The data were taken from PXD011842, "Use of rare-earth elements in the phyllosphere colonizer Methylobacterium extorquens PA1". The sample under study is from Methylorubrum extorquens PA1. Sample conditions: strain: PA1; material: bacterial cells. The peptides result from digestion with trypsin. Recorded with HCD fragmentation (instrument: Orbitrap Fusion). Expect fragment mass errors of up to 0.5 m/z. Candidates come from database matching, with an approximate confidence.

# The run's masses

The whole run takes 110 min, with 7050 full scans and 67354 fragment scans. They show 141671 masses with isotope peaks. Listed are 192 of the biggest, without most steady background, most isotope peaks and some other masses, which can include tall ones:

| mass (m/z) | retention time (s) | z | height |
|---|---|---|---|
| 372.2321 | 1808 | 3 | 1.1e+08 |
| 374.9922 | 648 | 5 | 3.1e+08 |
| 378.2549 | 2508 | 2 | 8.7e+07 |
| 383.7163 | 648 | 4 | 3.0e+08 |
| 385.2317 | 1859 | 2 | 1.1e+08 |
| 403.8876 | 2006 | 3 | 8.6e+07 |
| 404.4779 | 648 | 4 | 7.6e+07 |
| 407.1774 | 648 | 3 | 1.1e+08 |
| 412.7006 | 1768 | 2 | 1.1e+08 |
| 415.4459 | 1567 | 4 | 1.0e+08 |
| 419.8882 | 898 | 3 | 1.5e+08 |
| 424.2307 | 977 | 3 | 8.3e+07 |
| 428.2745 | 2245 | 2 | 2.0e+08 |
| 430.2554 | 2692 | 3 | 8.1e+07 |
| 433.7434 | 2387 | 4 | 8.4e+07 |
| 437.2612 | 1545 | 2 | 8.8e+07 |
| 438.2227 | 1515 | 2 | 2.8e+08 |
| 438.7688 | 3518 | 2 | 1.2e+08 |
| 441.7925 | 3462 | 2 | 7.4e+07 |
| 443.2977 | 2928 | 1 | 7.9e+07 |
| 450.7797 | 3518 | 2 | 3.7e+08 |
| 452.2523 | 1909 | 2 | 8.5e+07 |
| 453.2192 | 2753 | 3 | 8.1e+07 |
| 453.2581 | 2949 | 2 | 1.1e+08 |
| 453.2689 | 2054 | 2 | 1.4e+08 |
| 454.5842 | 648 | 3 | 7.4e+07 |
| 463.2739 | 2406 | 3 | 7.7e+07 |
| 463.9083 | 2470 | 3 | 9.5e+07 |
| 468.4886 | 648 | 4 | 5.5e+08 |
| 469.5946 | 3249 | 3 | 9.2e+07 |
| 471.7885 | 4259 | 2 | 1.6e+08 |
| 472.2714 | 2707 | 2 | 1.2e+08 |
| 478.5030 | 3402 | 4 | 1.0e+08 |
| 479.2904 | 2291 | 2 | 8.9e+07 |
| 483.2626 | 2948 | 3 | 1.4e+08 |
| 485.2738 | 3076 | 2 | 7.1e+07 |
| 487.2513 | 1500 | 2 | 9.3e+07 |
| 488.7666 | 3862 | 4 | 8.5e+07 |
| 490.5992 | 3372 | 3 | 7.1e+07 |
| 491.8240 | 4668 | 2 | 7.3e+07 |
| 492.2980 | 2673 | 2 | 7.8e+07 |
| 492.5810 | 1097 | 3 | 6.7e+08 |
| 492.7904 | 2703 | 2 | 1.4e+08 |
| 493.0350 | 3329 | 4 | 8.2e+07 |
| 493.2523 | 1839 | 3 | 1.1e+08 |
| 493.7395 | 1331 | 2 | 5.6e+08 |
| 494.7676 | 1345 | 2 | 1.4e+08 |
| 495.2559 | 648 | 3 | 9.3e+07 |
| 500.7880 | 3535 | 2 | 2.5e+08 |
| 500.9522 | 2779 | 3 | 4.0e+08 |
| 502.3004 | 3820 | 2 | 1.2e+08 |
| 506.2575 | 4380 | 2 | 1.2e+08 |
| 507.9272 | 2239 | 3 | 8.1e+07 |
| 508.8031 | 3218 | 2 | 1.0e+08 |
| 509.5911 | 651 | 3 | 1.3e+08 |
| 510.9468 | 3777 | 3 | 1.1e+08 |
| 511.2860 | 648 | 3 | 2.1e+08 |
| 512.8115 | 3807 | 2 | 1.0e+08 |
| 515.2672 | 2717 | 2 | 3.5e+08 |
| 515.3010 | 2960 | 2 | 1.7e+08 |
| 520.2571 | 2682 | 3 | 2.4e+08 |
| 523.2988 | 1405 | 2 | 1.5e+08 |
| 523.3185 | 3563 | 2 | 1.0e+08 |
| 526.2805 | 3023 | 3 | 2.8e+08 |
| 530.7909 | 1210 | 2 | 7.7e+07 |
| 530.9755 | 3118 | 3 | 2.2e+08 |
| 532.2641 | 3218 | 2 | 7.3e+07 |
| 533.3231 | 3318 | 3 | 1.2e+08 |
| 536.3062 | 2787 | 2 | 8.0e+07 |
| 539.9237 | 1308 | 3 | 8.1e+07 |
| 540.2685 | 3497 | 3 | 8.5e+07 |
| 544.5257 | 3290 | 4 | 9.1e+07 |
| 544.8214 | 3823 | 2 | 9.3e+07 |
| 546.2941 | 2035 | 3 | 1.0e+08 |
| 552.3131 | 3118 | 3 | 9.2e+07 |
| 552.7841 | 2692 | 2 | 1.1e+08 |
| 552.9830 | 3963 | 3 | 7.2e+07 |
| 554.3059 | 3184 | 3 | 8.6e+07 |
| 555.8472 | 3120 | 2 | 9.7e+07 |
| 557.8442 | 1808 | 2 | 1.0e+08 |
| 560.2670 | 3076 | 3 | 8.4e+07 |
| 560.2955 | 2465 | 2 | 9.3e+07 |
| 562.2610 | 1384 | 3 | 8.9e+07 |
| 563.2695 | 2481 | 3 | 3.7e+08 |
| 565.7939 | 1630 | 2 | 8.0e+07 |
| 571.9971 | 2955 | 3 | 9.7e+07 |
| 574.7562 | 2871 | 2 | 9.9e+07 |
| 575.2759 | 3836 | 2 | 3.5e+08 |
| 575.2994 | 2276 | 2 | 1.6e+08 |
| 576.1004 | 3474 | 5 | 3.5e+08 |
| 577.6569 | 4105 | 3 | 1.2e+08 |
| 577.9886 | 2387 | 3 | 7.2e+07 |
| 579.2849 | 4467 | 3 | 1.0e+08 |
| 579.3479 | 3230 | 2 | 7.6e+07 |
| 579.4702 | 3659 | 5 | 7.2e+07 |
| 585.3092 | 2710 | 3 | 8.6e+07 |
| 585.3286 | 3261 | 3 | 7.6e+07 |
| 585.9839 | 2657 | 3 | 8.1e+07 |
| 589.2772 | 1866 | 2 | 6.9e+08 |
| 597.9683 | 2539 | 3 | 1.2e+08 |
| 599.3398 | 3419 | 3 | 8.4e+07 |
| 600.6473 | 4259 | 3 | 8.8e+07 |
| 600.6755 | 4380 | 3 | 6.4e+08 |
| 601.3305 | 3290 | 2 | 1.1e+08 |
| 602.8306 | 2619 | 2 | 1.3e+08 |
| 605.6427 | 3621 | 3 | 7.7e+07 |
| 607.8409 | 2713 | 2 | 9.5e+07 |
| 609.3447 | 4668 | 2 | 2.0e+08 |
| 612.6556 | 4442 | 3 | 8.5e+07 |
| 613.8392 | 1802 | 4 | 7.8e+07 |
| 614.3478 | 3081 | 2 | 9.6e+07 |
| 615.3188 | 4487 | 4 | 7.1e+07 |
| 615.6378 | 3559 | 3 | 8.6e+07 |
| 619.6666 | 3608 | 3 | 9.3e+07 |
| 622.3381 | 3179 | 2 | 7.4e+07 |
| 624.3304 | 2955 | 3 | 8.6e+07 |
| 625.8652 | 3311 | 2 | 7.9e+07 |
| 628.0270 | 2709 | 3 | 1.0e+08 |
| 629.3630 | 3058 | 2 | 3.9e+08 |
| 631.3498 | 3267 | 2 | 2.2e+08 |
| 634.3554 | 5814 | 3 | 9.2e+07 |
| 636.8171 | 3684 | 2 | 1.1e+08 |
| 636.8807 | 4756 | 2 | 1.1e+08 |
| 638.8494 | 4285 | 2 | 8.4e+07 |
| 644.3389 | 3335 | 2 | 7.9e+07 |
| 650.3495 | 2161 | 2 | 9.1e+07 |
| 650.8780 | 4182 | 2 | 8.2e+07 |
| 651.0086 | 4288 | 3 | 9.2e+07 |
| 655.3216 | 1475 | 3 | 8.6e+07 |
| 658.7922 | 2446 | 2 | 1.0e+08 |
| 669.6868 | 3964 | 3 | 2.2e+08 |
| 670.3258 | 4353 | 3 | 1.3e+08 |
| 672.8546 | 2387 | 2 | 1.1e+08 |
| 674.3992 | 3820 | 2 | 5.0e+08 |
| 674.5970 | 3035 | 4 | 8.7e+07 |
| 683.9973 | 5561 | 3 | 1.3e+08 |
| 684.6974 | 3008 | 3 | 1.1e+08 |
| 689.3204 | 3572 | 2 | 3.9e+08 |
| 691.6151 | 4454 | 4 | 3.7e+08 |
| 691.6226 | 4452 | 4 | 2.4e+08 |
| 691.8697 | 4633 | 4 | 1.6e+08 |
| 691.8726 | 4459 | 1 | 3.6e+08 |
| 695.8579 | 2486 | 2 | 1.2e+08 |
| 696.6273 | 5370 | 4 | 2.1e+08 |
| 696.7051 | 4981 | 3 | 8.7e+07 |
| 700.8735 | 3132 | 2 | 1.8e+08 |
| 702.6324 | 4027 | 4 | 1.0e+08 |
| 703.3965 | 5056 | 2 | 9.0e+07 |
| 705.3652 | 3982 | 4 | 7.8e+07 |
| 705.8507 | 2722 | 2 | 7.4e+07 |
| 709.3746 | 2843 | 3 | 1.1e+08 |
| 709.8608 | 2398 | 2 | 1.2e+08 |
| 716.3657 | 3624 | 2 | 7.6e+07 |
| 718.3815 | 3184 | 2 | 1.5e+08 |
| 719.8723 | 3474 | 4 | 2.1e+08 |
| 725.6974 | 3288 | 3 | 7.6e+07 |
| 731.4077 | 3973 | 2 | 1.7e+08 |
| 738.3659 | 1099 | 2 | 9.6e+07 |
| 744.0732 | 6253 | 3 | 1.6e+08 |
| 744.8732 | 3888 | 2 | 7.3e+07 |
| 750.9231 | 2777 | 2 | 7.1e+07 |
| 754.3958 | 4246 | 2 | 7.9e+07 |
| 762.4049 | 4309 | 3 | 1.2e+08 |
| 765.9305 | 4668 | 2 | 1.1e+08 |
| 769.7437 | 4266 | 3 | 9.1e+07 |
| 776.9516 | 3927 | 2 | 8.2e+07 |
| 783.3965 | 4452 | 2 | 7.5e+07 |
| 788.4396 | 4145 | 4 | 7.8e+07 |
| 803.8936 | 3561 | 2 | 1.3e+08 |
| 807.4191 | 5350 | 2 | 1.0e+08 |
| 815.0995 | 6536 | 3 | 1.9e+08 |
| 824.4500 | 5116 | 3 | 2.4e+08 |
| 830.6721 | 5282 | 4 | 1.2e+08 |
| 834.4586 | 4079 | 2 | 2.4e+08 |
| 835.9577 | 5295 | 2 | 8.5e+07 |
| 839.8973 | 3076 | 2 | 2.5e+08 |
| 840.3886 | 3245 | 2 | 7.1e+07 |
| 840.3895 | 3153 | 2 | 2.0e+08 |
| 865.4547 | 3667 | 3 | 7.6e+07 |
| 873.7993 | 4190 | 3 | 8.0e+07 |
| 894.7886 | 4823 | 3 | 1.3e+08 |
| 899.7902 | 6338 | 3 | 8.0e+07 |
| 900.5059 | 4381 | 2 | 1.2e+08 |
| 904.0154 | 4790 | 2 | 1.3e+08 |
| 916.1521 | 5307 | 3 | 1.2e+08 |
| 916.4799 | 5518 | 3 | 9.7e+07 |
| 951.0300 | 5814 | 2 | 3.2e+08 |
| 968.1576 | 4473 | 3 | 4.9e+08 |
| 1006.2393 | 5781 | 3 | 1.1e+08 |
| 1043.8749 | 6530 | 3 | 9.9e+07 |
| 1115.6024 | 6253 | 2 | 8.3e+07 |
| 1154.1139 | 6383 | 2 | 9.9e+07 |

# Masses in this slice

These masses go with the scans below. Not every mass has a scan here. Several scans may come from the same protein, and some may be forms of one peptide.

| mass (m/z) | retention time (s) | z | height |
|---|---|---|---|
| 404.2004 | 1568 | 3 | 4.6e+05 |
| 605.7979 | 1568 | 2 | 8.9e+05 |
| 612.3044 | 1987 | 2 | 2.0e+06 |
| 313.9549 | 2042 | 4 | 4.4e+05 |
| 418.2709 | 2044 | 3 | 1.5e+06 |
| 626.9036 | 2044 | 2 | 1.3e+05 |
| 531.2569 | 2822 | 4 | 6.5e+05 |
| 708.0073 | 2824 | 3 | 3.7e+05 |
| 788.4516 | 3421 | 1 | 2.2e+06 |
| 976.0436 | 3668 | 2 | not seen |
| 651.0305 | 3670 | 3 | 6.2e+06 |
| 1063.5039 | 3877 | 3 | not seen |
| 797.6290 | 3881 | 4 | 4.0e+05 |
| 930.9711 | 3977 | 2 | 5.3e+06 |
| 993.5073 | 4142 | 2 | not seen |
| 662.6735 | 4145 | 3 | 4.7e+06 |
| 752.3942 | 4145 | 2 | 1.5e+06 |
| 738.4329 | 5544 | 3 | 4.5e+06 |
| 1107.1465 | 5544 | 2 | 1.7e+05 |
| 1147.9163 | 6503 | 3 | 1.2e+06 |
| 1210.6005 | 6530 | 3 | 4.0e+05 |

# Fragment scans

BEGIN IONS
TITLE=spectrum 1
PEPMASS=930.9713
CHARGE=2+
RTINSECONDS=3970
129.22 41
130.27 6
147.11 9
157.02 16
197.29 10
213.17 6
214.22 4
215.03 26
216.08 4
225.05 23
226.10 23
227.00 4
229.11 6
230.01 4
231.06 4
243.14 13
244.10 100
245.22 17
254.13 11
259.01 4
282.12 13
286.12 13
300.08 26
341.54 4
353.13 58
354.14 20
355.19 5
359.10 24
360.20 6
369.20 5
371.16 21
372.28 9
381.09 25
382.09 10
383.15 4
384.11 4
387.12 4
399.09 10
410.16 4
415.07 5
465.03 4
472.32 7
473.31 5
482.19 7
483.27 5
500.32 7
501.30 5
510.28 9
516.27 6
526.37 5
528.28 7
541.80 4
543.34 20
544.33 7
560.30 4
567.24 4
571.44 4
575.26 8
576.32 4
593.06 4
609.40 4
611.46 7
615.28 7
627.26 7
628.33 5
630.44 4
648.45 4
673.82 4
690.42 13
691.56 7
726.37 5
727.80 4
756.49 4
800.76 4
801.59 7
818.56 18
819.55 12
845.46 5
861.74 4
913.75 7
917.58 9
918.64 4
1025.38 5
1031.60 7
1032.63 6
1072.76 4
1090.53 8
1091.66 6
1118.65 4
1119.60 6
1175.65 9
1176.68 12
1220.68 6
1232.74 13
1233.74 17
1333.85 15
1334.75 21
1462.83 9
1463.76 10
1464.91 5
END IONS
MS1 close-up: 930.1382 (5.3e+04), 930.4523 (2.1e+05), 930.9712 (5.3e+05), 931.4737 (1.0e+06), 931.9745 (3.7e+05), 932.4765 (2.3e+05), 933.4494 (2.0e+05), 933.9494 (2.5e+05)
Sequence: EIGVETGGSNVQFAIDPK
Estimated confidence: 0.99
Interpreted peaks: 147.11 = y1 +K | 244.10 = y2 +P | 359.10 = y3 +D | 472.32 = y4 +I | 543.34 = y5 +A | 690.42 = y6 +F | 818.56 = y7 +Q | 917.58 = y8 +V | 1031.60 = y9 +N | 1118.65 = y10 +S | 1175.65 = y11 +G | 1232.74 = y12 +G | 1333.85 = y13 +T | 1462.83 = y14 +E | 243.14 = b2 +EI | 300.08 = b3 +G | 399.09 = b4 +V | 528.28 = b5 +E | 129.22 = y1-H2O | 526.37 = y5-NH3 | 225.05 = b2-H2O | 282.12 = b3-H2O | 381.09 = b4-H2O | 510.28 = b5-H2O | 611.46 = b6-H2O | 1025.38 = b11-H2O | 215.03 = a2 | 371.16 = a4 | 500.32 = a5 | 226.10 = y2-H2O or b2-NH3 | 360.20 = y3 M+1 | 544.33 = y5 M+1 | 691.56 = y6 M+1 | 819.55 = y7 M+1 | 918.64 = y8 M+1 | 1463.76 = y14 M+1

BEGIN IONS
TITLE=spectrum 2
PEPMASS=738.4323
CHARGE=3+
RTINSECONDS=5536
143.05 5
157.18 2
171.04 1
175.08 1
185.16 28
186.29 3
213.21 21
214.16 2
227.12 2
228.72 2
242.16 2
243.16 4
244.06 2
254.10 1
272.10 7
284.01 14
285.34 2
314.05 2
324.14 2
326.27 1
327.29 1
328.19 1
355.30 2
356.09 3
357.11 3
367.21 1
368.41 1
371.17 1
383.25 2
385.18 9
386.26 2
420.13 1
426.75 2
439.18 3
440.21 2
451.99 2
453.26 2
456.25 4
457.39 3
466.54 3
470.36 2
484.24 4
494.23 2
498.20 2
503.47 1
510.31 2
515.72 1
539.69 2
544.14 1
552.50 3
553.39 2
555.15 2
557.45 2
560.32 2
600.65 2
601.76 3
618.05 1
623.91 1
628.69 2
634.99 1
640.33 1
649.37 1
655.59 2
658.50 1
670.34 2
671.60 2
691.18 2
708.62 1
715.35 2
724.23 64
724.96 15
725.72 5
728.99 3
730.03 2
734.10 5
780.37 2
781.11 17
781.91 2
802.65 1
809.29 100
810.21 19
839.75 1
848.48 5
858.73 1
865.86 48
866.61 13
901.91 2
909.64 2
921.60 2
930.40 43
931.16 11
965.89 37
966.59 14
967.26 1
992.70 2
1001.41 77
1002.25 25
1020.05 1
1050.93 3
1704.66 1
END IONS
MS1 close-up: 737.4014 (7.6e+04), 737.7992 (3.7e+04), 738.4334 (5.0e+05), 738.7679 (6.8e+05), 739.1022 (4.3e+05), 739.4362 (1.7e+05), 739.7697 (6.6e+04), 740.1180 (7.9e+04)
Sequence: LVAAELGLPFVVRPSYVLGGR
Estimated confidence: 0.99
Interpreted peaks: 848.48 = y8 | 552.50 = y10++ +VR | 601.76 = y11++ +V | 724.23 = y13++ +PF | 780.37 = y14++ +L | 809.29 = y15++ +G | 865.86 = y16++ +L | 930.40 = y17++ +E | 965.89 = y18++ +A | 1001.41 = y19++ +A | 1050.93 = y20++ +V | 213.21 = b2 +LV | 284.01 = b3 +A | 272.10 = y3-NH3 | 385.18 = y4-NH3 | 185.16 = a2 | 456.25 = a5 | 386.26 = y4-NH3 M+1

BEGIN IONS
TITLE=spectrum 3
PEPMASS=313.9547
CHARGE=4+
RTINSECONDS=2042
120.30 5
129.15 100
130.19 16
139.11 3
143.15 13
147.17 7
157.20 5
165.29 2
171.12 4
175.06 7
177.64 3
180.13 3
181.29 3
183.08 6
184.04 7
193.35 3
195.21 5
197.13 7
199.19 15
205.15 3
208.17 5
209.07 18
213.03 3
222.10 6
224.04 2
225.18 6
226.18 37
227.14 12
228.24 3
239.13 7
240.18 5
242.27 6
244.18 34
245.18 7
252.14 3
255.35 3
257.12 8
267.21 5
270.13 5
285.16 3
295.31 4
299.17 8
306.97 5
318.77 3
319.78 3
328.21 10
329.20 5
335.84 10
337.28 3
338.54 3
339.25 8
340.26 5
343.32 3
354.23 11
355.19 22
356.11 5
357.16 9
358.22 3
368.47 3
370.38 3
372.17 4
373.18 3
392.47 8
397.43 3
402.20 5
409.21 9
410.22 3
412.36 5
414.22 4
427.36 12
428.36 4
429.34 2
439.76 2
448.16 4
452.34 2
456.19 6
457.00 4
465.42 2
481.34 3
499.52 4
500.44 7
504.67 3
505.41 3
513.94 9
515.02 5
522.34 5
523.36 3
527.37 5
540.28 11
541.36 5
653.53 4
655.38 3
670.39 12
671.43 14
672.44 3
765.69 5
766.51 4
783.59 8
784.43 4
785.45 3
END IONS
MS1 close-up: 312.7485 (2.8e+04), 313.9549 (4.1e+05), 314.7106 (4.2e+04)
Sequence: LLDKLGLKQPK
Estimated confidence: 0.99
Interpreted peaks: 147.17 = y1 +K | 244.18 = y2 +P | 372.17 = y3 +Q | 670.39 = y6 +GLK | 335.84 = y6++ | 783.59 = y7 +L | 513.94 = y9++ +DK | 129.15 = y1-H2O | 226.18 = y2-H2O | 354.23 = y3-H2O | 355.19 = y3-NH3 | 209.07 = b2-H2O | 199.19 = a2 | 356.11 = y3-NH3 M+1 | 784.43 = y7 M+1

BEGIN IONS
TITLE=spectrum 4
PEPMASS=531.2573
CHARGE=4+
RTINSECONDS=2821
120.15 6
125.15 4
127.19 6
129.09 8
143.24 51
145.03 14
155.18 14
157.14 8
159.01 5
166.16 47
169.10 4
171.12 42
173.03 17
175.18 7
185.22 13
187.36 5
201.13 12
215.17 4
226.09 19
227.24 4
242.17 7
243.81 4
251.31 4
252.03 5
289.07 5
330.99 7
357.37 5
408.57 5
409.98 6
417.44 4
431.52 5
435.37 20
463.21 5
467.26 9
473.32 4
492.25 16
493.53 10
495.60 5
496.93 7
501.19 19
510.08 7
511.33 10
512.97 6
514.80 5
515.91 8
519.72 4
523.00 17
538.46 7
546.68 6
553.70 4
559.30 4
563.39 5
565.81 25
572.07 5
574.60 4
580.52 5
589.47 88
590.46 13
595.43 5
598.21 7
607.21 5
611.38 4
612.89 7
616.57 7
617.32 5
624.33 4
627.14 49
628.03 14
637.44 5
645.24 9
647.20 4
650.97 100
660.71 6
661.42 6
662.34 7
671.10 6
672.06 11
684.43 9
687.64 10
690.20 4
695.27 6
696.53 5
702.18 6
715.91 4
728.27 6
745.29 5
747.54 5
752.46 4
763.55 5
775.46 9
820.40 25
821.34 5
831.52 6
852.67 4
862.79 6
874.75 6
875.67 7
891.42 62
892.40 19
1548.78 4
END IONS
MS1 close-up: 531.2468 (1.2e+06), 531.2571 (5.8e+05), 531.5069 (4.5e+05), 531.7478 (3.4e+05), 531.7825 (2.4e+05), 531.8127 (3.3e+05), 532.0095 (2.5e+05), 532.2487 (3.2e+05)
Sequence: ATALAEFDRQWSGGEGDRR
Estimated confidence: 0.99
Interpreted peaks: 175.18 = y1 +R | 166.16 = y2++ +R | 435.37 = y11+++ | 523.00 = y13+++ +FD | 589.47 = y15+++ +AE | 627.14 = y16+++ +L | 650.97 = y17+++ +A | 684.43 = y18+++ +T | 173.03 = b2 +AT | 357.37 = b4 +AL | 645.24 = b11++ | 157.14 = y1-H2O | 501.19 = y9-H2O++ | 155.18 = b2-H2O | 226.09 = b3-H2O | 145.03 = a2 | 120.15 = imm. F | 159.01 = imm. W

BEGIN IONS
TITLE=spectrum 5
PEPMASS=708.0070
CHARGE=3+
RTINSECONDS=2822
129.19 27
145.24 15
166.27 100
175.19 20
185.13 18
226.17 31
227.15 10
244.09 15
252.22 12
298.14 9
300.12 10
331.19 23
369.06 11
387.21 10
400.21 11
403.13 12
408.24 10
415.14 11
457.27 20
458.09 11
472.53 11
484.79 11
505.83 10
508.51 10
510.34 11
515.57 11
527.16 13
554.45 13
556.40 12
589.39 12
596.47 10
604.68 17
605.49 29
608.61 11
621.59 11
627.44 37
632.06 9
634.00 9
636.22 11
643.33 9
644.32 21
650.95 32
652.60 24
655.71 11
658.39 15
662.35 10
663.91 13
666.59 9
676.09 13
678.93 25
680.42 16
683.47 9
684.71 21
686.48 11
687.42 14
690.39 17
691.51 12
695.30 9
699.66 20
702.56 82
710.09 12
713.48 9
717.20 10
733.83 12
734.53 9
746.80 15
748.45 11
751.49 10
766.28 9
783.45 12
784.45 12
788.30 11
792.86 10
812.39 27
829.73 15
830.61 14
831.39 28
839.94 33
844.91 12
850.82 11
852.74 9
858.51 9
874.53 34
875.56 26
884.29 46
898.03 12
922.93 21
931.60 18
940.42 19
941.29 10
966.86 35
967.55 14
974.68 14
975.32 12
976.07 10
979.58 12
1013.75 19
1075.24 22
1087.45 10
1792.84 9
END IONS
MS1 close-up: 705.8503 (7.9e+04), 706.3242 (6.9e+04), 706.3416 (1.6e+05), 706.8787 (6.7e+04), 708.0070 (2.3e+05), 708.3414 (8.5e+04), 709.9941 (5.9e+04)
Same neutral mass as scan 4, in a different charge state and at about the same time. Shared peaks include that scan's y1, y2++, y16+++ and y17+++.
Sequence: ATALAEFDRQWSGGEGDRR
Estimated confidence: 0.99
Interpreted peaks: 175.19 = y1 +R | 331.19 = y2 +R | 166.27 = y2++ | 252.22 = y4++ +GD | 510.34 = y9++ | 652.60 = y11++ +RQ | 710.09 = y12++ +D | 783.45 = y13++ +F | 940.42 = y16++ +LAE | 627.44 = y16+++ | 650.95 = y17+++ +A | 244.09 = b3 +ATA | 717.20 = b13++ | 974.68 = b18++ | 874.53 = y15-H2O++ | 226.17 = b3-H2O | 975.32 = y17++ or b9

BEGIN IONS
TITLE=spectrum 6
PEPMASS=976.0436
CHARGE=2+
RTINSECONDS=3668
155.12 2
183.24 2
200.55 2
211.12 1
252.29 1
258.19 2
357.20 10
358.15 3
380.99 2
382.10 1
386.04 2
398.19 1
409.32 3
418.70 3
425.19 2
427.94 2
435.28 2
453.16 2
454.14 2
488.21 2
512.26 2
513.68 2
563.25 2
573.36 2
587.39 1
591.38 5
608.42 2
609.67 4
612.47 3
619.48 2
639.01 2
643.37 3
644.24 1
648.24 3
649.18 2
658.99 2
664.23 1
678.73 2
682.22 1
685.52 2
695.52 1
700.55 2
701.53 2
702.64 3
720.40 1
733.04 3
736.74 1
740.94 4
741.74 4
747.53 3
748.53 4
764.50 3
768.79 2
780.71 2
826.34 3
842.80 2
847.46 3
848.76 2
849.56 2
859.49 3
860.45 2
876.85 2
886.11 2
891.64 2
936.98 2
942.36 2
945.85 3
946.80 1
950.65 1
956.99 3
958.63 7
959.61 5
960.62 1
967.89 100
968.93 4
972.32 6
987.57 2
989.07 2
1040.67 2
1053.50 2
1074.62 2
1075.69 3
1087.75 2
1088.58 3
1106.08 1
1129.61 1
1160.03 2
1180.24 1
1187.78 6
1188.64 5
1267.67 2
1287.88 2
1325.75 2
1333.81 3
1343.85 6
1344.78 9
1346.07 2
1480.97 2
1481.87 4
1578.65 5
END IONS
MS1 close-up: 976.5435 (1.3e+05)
Sequence: QAGTLHGVIVQFGGQTPLK
Estimated confidence: 0.99
Interpreted peaks: 357.20 = y3 +PLK | 643.37 = y6 +GQT | 847.46 = y8 +FG | 1074.62 = y10 +VQ | 1187.78 = y11 +I | 1343.85 = y13 +GV | 740.94 = y14++ +H | 358.15 = b4 | 764.50 = b8 | 453.16 = b5-H2O | 591.38 = b6-NH3 | 648.24 = b7-NH3 | 859.49 = b9-H2O | 967.89 = parent-NH3++ | 644.24 = y6 M+1 | 1188.64 = y11 M+1

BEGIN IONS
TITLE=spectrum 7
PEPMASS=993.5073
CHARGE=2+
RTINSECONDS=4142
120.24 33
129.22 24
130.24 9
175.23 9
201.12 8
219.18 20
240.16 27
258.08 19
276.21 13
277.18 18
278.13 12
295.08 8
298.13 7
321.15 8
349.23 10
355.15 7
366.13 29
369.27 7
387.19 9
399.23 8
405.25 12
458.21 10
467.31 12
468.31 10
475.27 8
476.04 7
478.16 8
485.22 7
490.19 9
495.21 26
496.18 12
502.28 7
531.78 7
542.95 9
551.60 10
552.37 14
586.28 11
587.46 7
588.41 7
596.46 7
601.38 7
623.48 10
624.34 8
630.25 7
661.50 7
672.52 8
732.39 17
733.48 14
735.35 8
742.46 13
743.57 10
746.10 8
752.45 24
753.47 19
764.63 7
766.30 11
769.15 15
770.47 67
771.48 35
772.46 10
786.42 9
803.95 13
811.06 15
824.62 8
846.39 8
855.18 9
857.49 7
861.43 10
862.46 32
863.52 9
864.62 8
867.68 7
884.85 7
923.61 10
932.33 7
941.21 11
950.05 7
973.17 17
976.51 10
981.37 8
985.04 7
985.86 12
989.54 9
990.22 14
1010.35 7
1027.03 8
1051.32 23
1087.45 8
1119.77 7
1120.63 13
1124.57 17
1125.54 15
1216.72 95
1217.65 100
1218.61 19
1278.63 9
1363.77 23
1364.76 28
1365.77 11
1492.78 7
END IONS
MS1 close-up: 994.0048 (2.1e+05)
Sequence: FAFEKFPGAEPTLTTAMK
Estimated confidence: 0.99
Interpreted peaks: 349.23 = y3 +AMK | 862.46 = y8 | 531.78 = y10++ +AE | 1216.72 = y12 +PG | 1363.77 = y13 +F | 219.18 = b2 +FA | 366.13 = b3 +F | 495.21 = b4 +E | 623.48 = b5 +K | 770.47 = b6 +F | 867.68 = b7 +P | 1124.57 = b10 +GAE | 129.22 = y1-H2O | 201.12 = b2-H2O | 752.45 = b6-H2O | 467.31 = a4 | 742.46 = a6 | 771.48 = b6 M+1 | 863.52 = y8 M+1 | 1125.54 = b10 M+1

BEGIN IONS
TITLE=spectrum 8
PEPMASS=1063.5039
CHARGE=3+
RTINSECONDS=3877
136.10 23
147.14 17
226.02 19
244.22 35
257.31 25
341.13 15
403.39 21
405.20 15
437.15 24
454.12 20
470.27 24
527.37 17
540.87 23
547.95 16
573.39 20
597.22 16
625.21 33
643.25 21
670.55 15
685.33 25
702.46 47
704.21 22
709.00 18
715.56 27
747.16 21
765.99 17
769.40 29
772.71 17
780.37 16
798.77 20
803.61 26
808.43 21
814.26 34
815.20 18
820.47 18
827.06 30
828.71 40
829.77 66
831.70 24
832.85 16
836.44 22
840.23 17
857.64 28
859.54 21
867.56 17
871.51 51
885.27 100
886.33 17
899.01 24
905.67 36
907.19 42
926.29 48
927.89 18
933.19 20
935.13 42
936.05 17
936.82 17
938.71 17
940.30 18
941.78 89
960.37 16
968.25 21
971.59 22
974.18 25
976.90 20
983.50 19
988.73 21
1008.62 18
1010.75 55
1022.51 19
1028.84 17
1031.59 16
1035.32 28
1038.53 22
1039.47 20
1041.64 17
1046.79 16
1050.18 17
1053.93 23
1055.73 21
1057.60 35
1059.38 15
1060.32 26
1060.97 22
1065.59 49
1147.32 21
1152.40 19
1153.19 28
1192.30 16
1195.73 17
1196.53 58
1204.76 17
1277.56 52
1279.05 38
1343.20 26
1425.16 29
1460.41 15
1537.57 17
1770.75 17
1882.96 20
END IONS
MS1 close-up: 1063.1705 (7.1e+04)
Sequence: APTAYMYSTYVAPFAGQTSDEAYPSDKKK isolated at M+1
Estimated confidence: 0.80
Interpreted peaks: 147.14 = y1 +K | 403.39 = y3 +KK | 702.46 = y6 +PSD | 1065.59 = y9 +EAY | 935.13 = y17++ | 1152.40 = y21++ | 1195.73 = y22++ +S | 1277.56 = y23++ +Y | 341.13 = b4 | 885.27 = b8 | 257.31 = y2-H2O | 780.37 = b7-H2O | 1153.19 = b22-H2O++ | 685.33 = y6-NH3 or y12++ | 1057.60 = parent-H2O+++ | 136.10 = imm. Y | 886.33 = b8 M+1

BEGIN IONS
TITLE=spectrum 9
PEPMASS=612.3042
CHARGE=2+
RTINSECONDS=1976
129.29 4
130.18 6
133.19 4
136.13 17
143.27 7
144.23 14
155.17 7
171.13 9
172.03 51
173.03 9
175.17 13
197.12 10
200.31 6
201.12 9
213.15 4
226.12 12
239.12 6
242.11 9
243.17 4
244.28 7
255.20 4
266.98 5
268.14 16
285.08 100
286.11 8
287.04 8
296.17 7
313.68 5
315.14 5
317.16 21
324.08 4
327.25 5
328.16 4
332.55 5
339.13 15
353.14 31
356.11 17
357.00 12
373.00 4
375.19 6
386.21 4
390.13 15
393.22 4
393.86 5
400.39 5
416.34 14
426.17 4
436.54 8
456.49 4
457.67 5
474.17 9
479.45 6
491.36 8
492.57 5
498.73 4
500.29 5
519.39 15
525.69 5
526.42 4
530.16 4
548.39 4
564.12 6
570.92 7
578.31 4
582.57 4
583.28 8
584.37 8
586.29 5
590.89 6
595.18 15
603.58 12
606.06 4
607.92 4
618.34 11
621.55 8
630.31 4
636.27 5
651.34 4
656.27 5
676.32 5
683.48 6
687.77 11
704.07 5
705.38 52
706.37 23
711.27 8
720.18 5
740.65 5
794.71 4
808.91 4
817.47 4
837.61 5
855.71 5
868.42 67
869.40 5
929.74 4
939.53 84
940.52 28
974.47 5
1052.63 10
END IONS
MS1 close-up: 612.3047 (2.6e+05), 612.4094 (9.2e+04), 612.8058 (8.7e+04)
Sequence: NGIAYSVEQSR
Estimated confidence: 0.99
Interpreted peaks: 175.17 = y1 +R | 390.13 = y3 +QS | 618.34 = y5 +VE | 705.38 = y6 +S | 353.14 = y6++ | 868.42 = y7 +Y | 939.53 = y8 +A | 1052.63 = y9 +I | 172.03 = b2 +NG | 285.08 = b3 +I | 356.11 = b4 +A | 155.17 = b2-NH3 | 268.14 = b3-NH3 | 339.13 = b4-NH3 | 817.47 = b8-NH3 | 144.23 = a2 | 519.39 = y4 or b5 | 603.58 = parent-H2O++ | 136.13 = imm. Y | 706.37 = y6 M+1 | 869.40 = y7 M+1 | 940.52 = y8 M+1

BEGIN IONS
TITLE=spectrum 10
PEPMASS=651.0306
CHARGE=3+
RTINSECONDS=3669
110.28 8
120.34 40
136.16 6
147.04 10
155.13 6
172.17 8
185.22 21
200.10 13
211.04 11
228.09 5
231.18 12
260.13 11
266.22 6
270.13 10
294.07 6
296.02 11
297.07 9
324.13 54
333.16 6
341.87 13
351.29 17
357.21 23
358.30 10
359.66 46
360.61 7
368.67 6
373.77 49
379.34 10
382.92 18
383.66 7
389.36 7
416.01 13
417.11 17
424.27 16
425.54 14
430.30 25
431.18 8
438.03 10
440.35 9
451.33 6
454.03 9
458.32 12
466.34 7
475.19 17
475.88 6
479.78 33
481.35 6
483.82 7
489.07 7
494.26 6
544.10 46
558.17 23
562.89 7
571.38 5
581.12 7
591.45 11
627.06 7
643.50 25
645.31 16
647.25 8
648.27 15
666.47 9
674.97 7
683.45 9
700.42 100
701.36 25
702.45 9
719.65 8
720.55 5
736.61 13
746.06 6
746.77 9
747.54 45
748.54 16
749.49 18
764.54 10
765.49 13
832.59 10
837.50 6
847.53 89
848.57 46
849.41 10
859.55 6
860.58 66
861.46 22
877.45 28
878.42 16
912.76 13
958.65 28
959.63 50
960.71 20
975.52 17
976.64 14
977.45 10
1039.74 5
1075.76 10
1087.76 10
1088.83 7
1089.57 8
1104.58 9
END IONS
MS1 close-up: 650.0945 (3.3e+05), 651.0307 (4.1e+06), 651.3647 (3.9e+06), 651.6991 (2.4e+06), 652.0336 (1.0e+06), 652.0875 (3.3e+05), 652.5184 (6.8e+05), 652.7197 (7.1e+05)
The same neutral mass as scan 6, at another charge and at about the same time. The peaks in common include scan 6's b8, y3, y6 and y8.
Sequence: QAGTLHGVIVQFGGQTPLK
Estimated confidence: 0.99
Interpreted peaks: 147.04 = y1 +K | 260.13 = y2 +L | 357.21 = y3 +P | 458.32 = y4 +T | 643.50 = y6 +GQ | 700.42 = y7 +G | 847.53 = y8 +F | 424.27 = y8++ | 975.52 = y9 +Q | 200.10 = b2 +QA | 333.16 = b7++ | 764.54 = b8 +V | 382.92 = b8++ | 877.45 = b9 +I | 1104.58 = b11 +VQ | 747.54 = b15++ | 440.35 = y4-H2O | 647.25 = b7-H2O | 648.27 = b7-NH3 | 859.55 = b9-H2O | 544.10 = b11-H2O++ | 837.50 = b17-H2O++ | 172.17 = a2 | 683.45 = b14++ or y7-NH3 | 645.31 = parent-H2O+++ | 110.28 = imm. H | 120.34 = imm. F | 701.36 = y7 M+1 | 848.57 = y8 M+1 | 878.42 = b9 M+1

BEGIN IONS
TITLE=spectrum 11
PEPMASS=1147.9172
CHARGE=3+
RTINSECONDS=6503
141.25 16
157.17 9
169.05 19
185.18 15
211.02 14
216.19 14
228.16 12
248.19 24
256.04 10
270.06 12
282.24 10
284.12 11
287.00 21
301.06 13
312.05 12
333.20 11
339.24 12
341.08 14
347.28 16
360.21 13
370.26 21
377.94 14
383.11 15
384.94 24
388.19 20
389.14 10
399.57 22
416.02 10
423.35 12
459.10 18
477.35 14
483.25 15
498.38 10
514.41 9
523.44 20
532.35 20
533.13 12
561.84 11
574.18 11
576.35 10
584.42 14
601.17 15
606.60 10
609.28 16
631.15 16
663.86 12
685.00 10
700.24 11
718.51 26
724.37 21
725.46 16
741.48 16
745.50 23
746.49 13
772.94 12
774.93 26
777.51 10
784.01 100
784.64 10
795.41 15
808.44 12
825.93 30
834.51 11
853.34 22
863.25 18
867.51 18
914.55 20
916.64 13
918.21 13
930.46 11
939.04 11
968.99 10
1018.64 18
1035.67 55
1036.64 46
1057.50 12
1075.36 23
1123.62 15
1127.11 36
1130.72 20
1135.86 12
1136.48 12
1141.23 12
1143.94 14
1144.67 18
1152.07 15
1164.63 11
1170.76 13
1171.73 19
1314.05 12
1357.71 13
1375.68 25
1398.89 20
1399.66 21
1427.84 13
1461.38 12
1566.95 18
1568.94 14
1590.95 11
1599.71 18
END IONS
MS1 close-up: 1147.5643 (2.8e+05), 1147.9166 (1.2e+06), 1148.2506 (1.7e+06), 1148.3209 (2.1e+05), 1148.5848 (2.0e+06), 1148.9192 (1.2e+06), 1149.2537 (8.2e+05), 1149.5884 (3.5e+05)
Sequence: LAVGYTLDEIANDITGGATPASFEPTIDYVVTK
Estimated confidence: 0.90
Interpreted peaks: 248.19 = y2 +TK | 347.28 = y3 +V | 609.28 = y5 +YV | 724.37 = y6 +D | 1035.67 = y9 +PTI | 1164.63 = y10 +E | 1398.89 = y12 +SF | 1566.95 = y14 +PA | 784.01 = y14++ | 185.18 = b2 +LA | 284.12 = b3 +V | 341.08 = b4 +G | 718.51 = b7 +YTL | 1375.68 = b13 | 1357.71 = b13-H2O | 157.17 = a2

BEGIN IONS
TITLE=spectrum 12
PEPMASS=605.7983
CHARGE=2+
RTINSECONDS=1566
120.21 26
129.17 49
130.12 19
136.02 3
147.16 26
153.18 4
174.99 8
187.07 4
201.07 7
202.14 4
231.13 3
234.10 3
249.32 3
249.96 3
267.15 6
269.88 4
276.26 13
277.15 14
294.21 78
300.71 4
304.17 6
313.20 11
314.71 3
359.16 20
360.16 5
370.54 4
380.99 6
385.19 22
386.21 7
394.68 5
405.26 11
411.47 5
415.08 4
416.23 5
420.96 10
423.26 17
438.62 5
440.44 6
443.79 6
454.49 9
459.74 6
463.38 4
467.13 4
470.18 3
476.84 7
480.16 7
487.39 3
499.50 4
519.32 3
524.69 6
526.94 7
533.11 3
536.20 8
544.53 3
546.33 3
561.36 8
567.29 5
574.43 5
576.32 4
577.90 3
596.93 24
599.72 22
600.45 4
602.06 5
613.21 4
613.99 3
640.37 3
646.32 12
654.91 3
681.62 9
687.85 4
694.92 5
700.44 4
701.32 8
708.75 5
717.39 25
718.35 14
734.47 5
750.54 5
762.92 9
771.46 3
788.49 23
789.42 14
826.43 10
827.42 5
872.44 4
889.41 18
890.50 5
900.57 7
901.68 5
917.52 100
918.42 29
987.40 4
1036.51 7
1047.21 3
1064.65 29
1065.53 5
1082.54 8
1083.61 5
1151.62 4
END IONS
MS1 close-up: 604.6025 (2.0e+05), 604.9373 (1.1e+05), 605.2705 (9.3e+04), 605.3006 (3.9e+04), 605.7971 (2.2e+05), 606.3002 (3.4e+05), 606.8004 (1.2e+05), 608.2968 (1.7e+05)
Sequence: RIDTC(cam)AAEFK
Estimated confidence: 0.99
Interpreted peaks: 147.16 = y1 +K | 294.21 = y2 +F | 423.26 = y3 +E | 826.43 = y7 | 385.19 = b3 +RID | 646.32 = b5 +TC(cam) | 717.39 = b6 +A | 788.49 = b7 +A | 917.52 = b8 +E | 1064.65 = b9 +F | 276.26 = y2-H2O | 277.15 = y2-NH3 | 405.26 = y3-H2O | 700.44 = b6-NH3 | 771.46 = b7-NH3 | 129.17 = a1 | 596.93 = parent-H2O++ | 120.21 = imm. F | 386.21 = b3 M+1 | 718.35 = b6 M+1 | 789.42 = b7 M+1 | 827.42 = y7 M+1 | 918.42 = b8 M+1 | 1065.53 = b9 M+1

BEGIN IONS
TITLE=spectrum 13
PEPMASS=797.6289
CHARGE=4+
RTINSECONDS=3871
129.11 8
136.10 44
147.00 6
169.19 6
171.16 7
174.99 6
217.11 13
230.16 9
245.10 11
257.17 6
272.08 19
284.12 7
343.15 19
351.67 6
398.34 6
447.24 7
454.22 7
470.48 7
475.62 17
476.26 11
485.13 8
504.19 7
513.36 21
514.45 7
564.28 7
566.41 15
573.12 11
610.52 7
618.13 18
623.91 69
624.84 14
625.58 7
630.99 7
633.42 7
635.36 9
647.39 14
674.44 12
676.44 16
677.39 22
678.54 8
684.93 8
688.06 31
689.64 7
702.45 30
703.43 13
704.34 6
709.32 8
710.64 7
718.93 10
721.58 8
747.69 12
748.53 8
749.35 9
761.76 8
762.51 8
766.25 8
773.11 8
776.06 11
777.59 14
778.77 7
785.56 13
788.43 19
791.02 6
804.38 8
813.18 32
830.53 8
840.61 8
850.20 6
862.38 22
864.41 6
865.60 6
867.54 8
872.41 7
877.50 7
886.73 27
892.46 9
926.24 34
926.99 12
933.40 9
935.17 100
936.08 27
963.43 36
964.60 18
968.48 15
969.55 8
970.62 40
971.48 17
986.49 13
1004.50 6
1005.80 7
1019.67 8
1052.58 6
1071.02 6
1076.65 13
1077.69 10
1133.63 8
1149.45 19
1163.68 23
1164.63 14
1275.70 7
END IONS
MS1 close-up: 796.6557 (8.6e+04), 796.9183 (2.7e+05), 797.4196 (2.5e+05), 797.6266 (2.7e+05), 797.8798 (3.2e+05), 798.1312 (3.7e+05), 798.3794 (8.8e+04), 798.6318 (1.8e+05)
Sequence: APTAYMYSTYVAPFAGQTSDEAYPSDKKK
Estimated confidence: 0.99
Interpreted peaks: 147.00 = y1 +K | 702.45 = y6 | 351.67 = y6++ | 684.93 = y12++ | 777.59 = y14++ +GQ | 813.18 = y15++ +A | 886.73 = y16++ +F | 935.17 = y17++ +P | 623.91 = y17+++ | 970.62 = y18++ +A | 647.39 = y18+++ | 169.19 = b2 +AP | 504.19 = b5 +TAY | 635.36 = b6 +M | 986.49 = b9 +YST | 1149.45 = b10 +Y | 1004.50 = b19++ | 129.11 = y1-H2O | 257.17 = y2-H2O | 968.48 = b9-H2O | 476.26 = a5 | 136.10 = imm. Y | 703.43 = y6 M+1 | 969.55 = b9-H2O M+1

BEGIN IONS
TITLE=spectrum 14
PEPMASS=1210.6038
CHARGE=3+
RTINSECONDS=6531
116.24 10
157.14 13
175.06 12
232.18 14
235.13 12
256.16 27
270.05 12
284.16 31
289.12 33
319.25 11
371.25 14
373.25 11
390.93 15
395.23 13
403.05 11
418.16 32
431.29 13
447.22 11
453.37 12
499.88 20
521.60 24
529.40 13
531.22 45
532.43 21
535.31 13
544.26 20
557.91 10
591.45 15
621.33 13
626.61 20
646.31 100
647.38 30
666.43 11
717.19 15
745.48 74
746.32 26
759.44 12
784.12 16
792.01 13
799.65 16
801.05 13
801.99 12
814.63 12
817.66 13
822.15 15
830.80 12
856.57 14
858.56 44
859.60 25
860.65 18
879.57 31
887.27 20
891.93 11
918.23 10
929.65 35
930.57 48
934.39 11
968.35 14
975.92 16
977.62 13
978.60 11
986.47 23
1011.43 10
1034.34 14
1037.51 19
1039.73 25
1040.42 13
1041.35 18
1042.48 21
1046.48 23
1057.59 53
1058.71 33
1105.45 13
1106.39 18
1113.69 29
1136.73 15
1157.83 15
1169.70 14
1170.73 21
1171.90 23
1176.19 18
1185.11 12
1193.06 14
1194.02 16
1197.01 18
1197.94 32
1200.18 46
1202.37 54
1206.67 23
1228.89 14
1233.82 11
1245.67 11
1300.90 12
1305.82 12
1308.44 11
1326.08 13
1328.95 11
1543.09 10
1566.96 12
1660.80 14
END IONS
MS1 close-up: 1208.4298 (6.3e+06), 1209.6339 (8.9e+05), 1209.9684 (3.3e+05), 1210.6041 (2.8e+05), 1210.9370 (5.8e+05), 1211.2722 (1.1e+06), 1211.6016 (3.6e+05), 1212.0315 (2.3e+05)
Sequence: LGISHEEIYASC(cam)AIDPWFLEQLQAIVDLENR
Estimated confidence: 0.99
Interpreted peaks: 175.06 = y1 +R | 289.12 = y2 +N | 418.16 = y3 +E | 531.22 = y4 +L | 646.31 = y5 +D | 745.48 = y6 +V | 373.25 = y6++ | 858.56 = y7 +I | 929.65 = y8 +A | 1057.59 = y9 +Q | 529.40 = y9++ | 1170.73 = y10 +L | 986.47 = y16++ | 284.16 = b3 +LGI | 371.25 = b4 +S | 319.25 = b6++ +HE | 879.57 = b8 +EI | 1042.48 = b9 +Y | 1113.69 = b10 +A | 830.80 = b15++ | 157.14 = y1-H2O | 256.16 = a3 | 647.38 = y5 M+1 | 746.32 = y6 M+1 | 859.60 = y7 M+1 | 1058.71 = y9 M+1

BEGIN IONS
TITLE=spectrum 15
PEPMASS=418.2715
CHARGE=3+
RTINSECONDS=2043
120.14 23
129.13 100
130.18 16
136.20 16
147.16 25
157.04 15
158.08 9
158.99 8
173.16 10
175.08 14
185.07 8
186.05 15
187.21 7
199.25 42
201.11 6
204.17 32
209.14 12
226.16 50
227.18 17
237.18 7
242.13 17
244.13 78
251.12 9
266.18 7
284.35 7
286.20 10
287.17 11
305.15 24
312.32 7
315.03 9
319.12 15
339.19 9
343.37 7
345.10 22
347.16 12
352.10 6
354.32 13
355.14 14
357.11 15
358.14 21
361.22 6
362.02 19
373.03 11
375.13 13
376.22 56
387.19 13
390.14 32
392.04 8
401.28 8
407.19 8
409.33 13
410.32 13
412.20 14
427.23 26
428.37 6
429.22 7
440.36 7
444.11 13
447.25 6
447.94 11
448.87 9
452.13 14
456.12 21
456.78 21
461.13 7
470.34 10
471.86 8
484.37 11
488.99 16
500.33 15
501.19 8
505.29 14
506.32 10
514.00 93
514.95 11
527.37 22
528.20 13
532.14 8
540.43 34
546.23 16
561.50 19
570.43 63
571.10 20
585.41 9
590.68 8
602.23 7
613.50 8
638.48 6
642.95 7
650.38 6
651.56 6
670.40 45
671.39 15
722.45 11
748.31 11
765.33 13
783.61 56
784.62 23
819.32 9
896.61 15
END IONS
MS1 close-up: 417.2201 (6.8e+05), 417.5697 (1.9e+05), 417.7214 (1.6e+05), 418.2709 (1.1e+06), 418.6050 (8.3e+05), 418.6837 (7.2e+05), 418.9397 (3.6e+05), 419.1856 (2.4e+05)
The same neutral mass as scan 3, at another charge and at about the same time. Shared peaks include that scan's y1, y2, y6, y7 and y9++.
Sequence: LLDKLGLKQPK
Estimated confidence: 0.99
Interpreted peaks: 147.16 = y1 +K | 244.13 = y2 +P | 500.33 = y4 +KQ | 613.50 = y5 +L | 670.40 = y6 +G | 783.61 = y7 +L | 514.00 = y9++ +DK | 570.43 = y10++ +L | 470.34 = b4 | 129.13 = y1-H2O | 226.16 = y2-H2O | 209.14 = b2-H2O | 199.25 = a2 | 671.39 = y6 M+1 | 784.62 = y7 M+1

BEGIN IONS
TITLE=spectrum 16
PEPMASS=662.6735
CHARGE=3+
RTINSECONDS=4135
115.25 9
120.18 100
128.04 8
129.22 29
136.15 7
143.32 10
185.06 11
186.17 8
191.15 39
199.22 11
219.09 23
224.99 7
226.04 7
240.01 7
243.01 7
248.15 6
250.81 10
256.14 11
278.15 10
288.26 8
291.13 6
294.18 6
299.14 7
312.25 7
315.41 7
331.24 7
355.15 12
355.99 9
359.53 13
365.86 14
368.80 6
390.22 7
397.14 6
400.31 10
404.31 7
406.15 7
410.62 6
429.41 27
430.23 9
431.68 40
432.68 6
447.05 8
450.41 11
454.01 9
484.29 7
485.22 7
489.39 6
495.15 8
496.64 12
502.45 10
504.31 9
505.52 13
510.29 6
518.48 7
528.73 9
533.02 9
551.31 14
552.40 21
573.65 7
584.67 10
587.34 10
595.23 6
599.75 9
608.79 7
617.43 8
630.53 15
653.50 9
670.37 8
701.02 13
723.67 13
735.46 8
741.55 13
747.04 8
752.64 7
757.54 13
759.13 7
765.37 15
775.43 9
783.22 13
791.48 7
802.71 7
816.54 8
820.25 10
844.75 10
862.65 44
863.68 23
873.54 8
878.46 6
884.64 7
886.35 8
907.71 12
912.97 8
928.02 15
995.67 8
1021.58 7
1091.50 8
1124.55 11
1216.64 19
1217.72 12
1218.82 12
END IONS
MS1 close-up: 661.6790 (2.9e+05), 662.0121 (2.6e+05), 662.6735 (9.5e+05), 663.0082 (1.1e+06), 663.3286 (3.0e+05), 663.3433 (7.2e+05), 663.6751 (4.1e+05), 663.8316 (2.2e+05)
The same neutral mass as scan 7, in a different charge state and at about the same time. Shared peaks include that scan's b2, b4, b10, y8 and y12.
Sequence: FAFEKFPGAEPTLTTAMK
Estimated confidence: 0.99
Interpreted peaks: 278.15 = y2 +MK | 551.31 = y5 +TTA | 765.37 = y7 +TL | 862.65 = y8 +P | 431.68 = y8++ | 1216.64 = y12 | 608.79 = y12++ | 884.64 = y16++ | 219.09 = b2 +FA | 495.15 = b4 +FE | 312.25 = b5++ +K | 1124.55 = b10 | 331.24 = y3-H2O | 489.39 = b9-H2O++ | 191.15 = a2 | 120.18 = imm. F | 863.68 = y8 M+1 | 1217.72 = y12 M+1

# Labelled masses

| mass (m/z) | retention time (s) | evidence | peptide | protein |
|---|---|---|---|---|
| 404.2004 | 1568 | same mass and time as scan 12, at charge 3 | RIDTC(cam)AAEFK | carB |
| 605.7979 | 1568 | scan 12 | RIDTC(cam)AAEFK | carB |
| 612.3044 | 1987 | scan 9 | NGIAYSVEQSR | carB |
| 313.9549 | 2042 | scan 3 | LLDKLGLKQPK | carB |
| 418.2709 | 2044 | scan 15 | LLDKLGLKQPK | carB |
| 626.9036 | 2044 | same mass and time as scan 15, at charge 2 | LLDKLGLKQPK | carB |
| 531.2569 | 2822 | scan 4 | ATALAEFDRQWSGGEGDRR | carB |
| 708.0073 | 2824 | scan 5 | ATALAEFDRQWSGGEGDRR | carB |
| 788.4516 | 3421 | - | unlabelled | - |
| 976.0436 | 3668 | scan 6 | QAGTLHGVIVQFGGQTPLK | carB |
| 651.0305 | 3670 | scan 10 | QAGTLHGVIVQFGGQTPLK | carB |
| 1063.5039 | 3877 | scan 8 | APTAYMYSTYVAPFAGQTSDEAYPSDKKK isolated at M+1 (uncertain) | carB, if the peptide is right |
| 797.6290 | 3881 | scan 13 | APTAYMYSTYVAPFAGQTSDEAYPSDKKK | carB |
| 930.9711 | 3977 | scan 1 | EIGVETGGSNVQFAIDPK | carB |
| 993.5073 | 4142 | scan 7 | FAFEKFPGAEPTLTTAMK | carB |
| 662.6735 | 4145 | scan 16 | FAFEKFPGAEPTLTTAMK | carB |
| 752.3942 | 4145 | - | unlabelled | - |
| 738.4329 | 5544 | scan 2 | LVAAELGLPFVVRPSYVLGGR | carB |
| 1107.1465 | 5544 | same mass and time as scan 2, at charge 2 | LVAAELGLPFVVRPSYVLGGR | carB |
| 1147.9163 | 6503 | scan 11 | LAVGYTLDEIANDITGGATPASFEPTIDYVVTK | carB |
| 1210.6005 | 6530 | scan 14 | LGISHEEIYASC(cam)AIDPWFLEQLQAIVDLENR | carB |

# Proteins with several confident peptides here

- Scans 1, 2, 3, 4, 5, 6, 7, 9, 10, 11, 12, 13, 14, 15 and 16: 11 peptides of Carbamoyl phosphate synthase large chain (carB, A0AAX3WIG1, Methylorubrum extorquens). These scans cover residues 180-198, 328-345, 380-412, 416-433, 501-531, 583-621, 695-713 and 745-787 of its 1157 residues. Scan 8 may belong here too.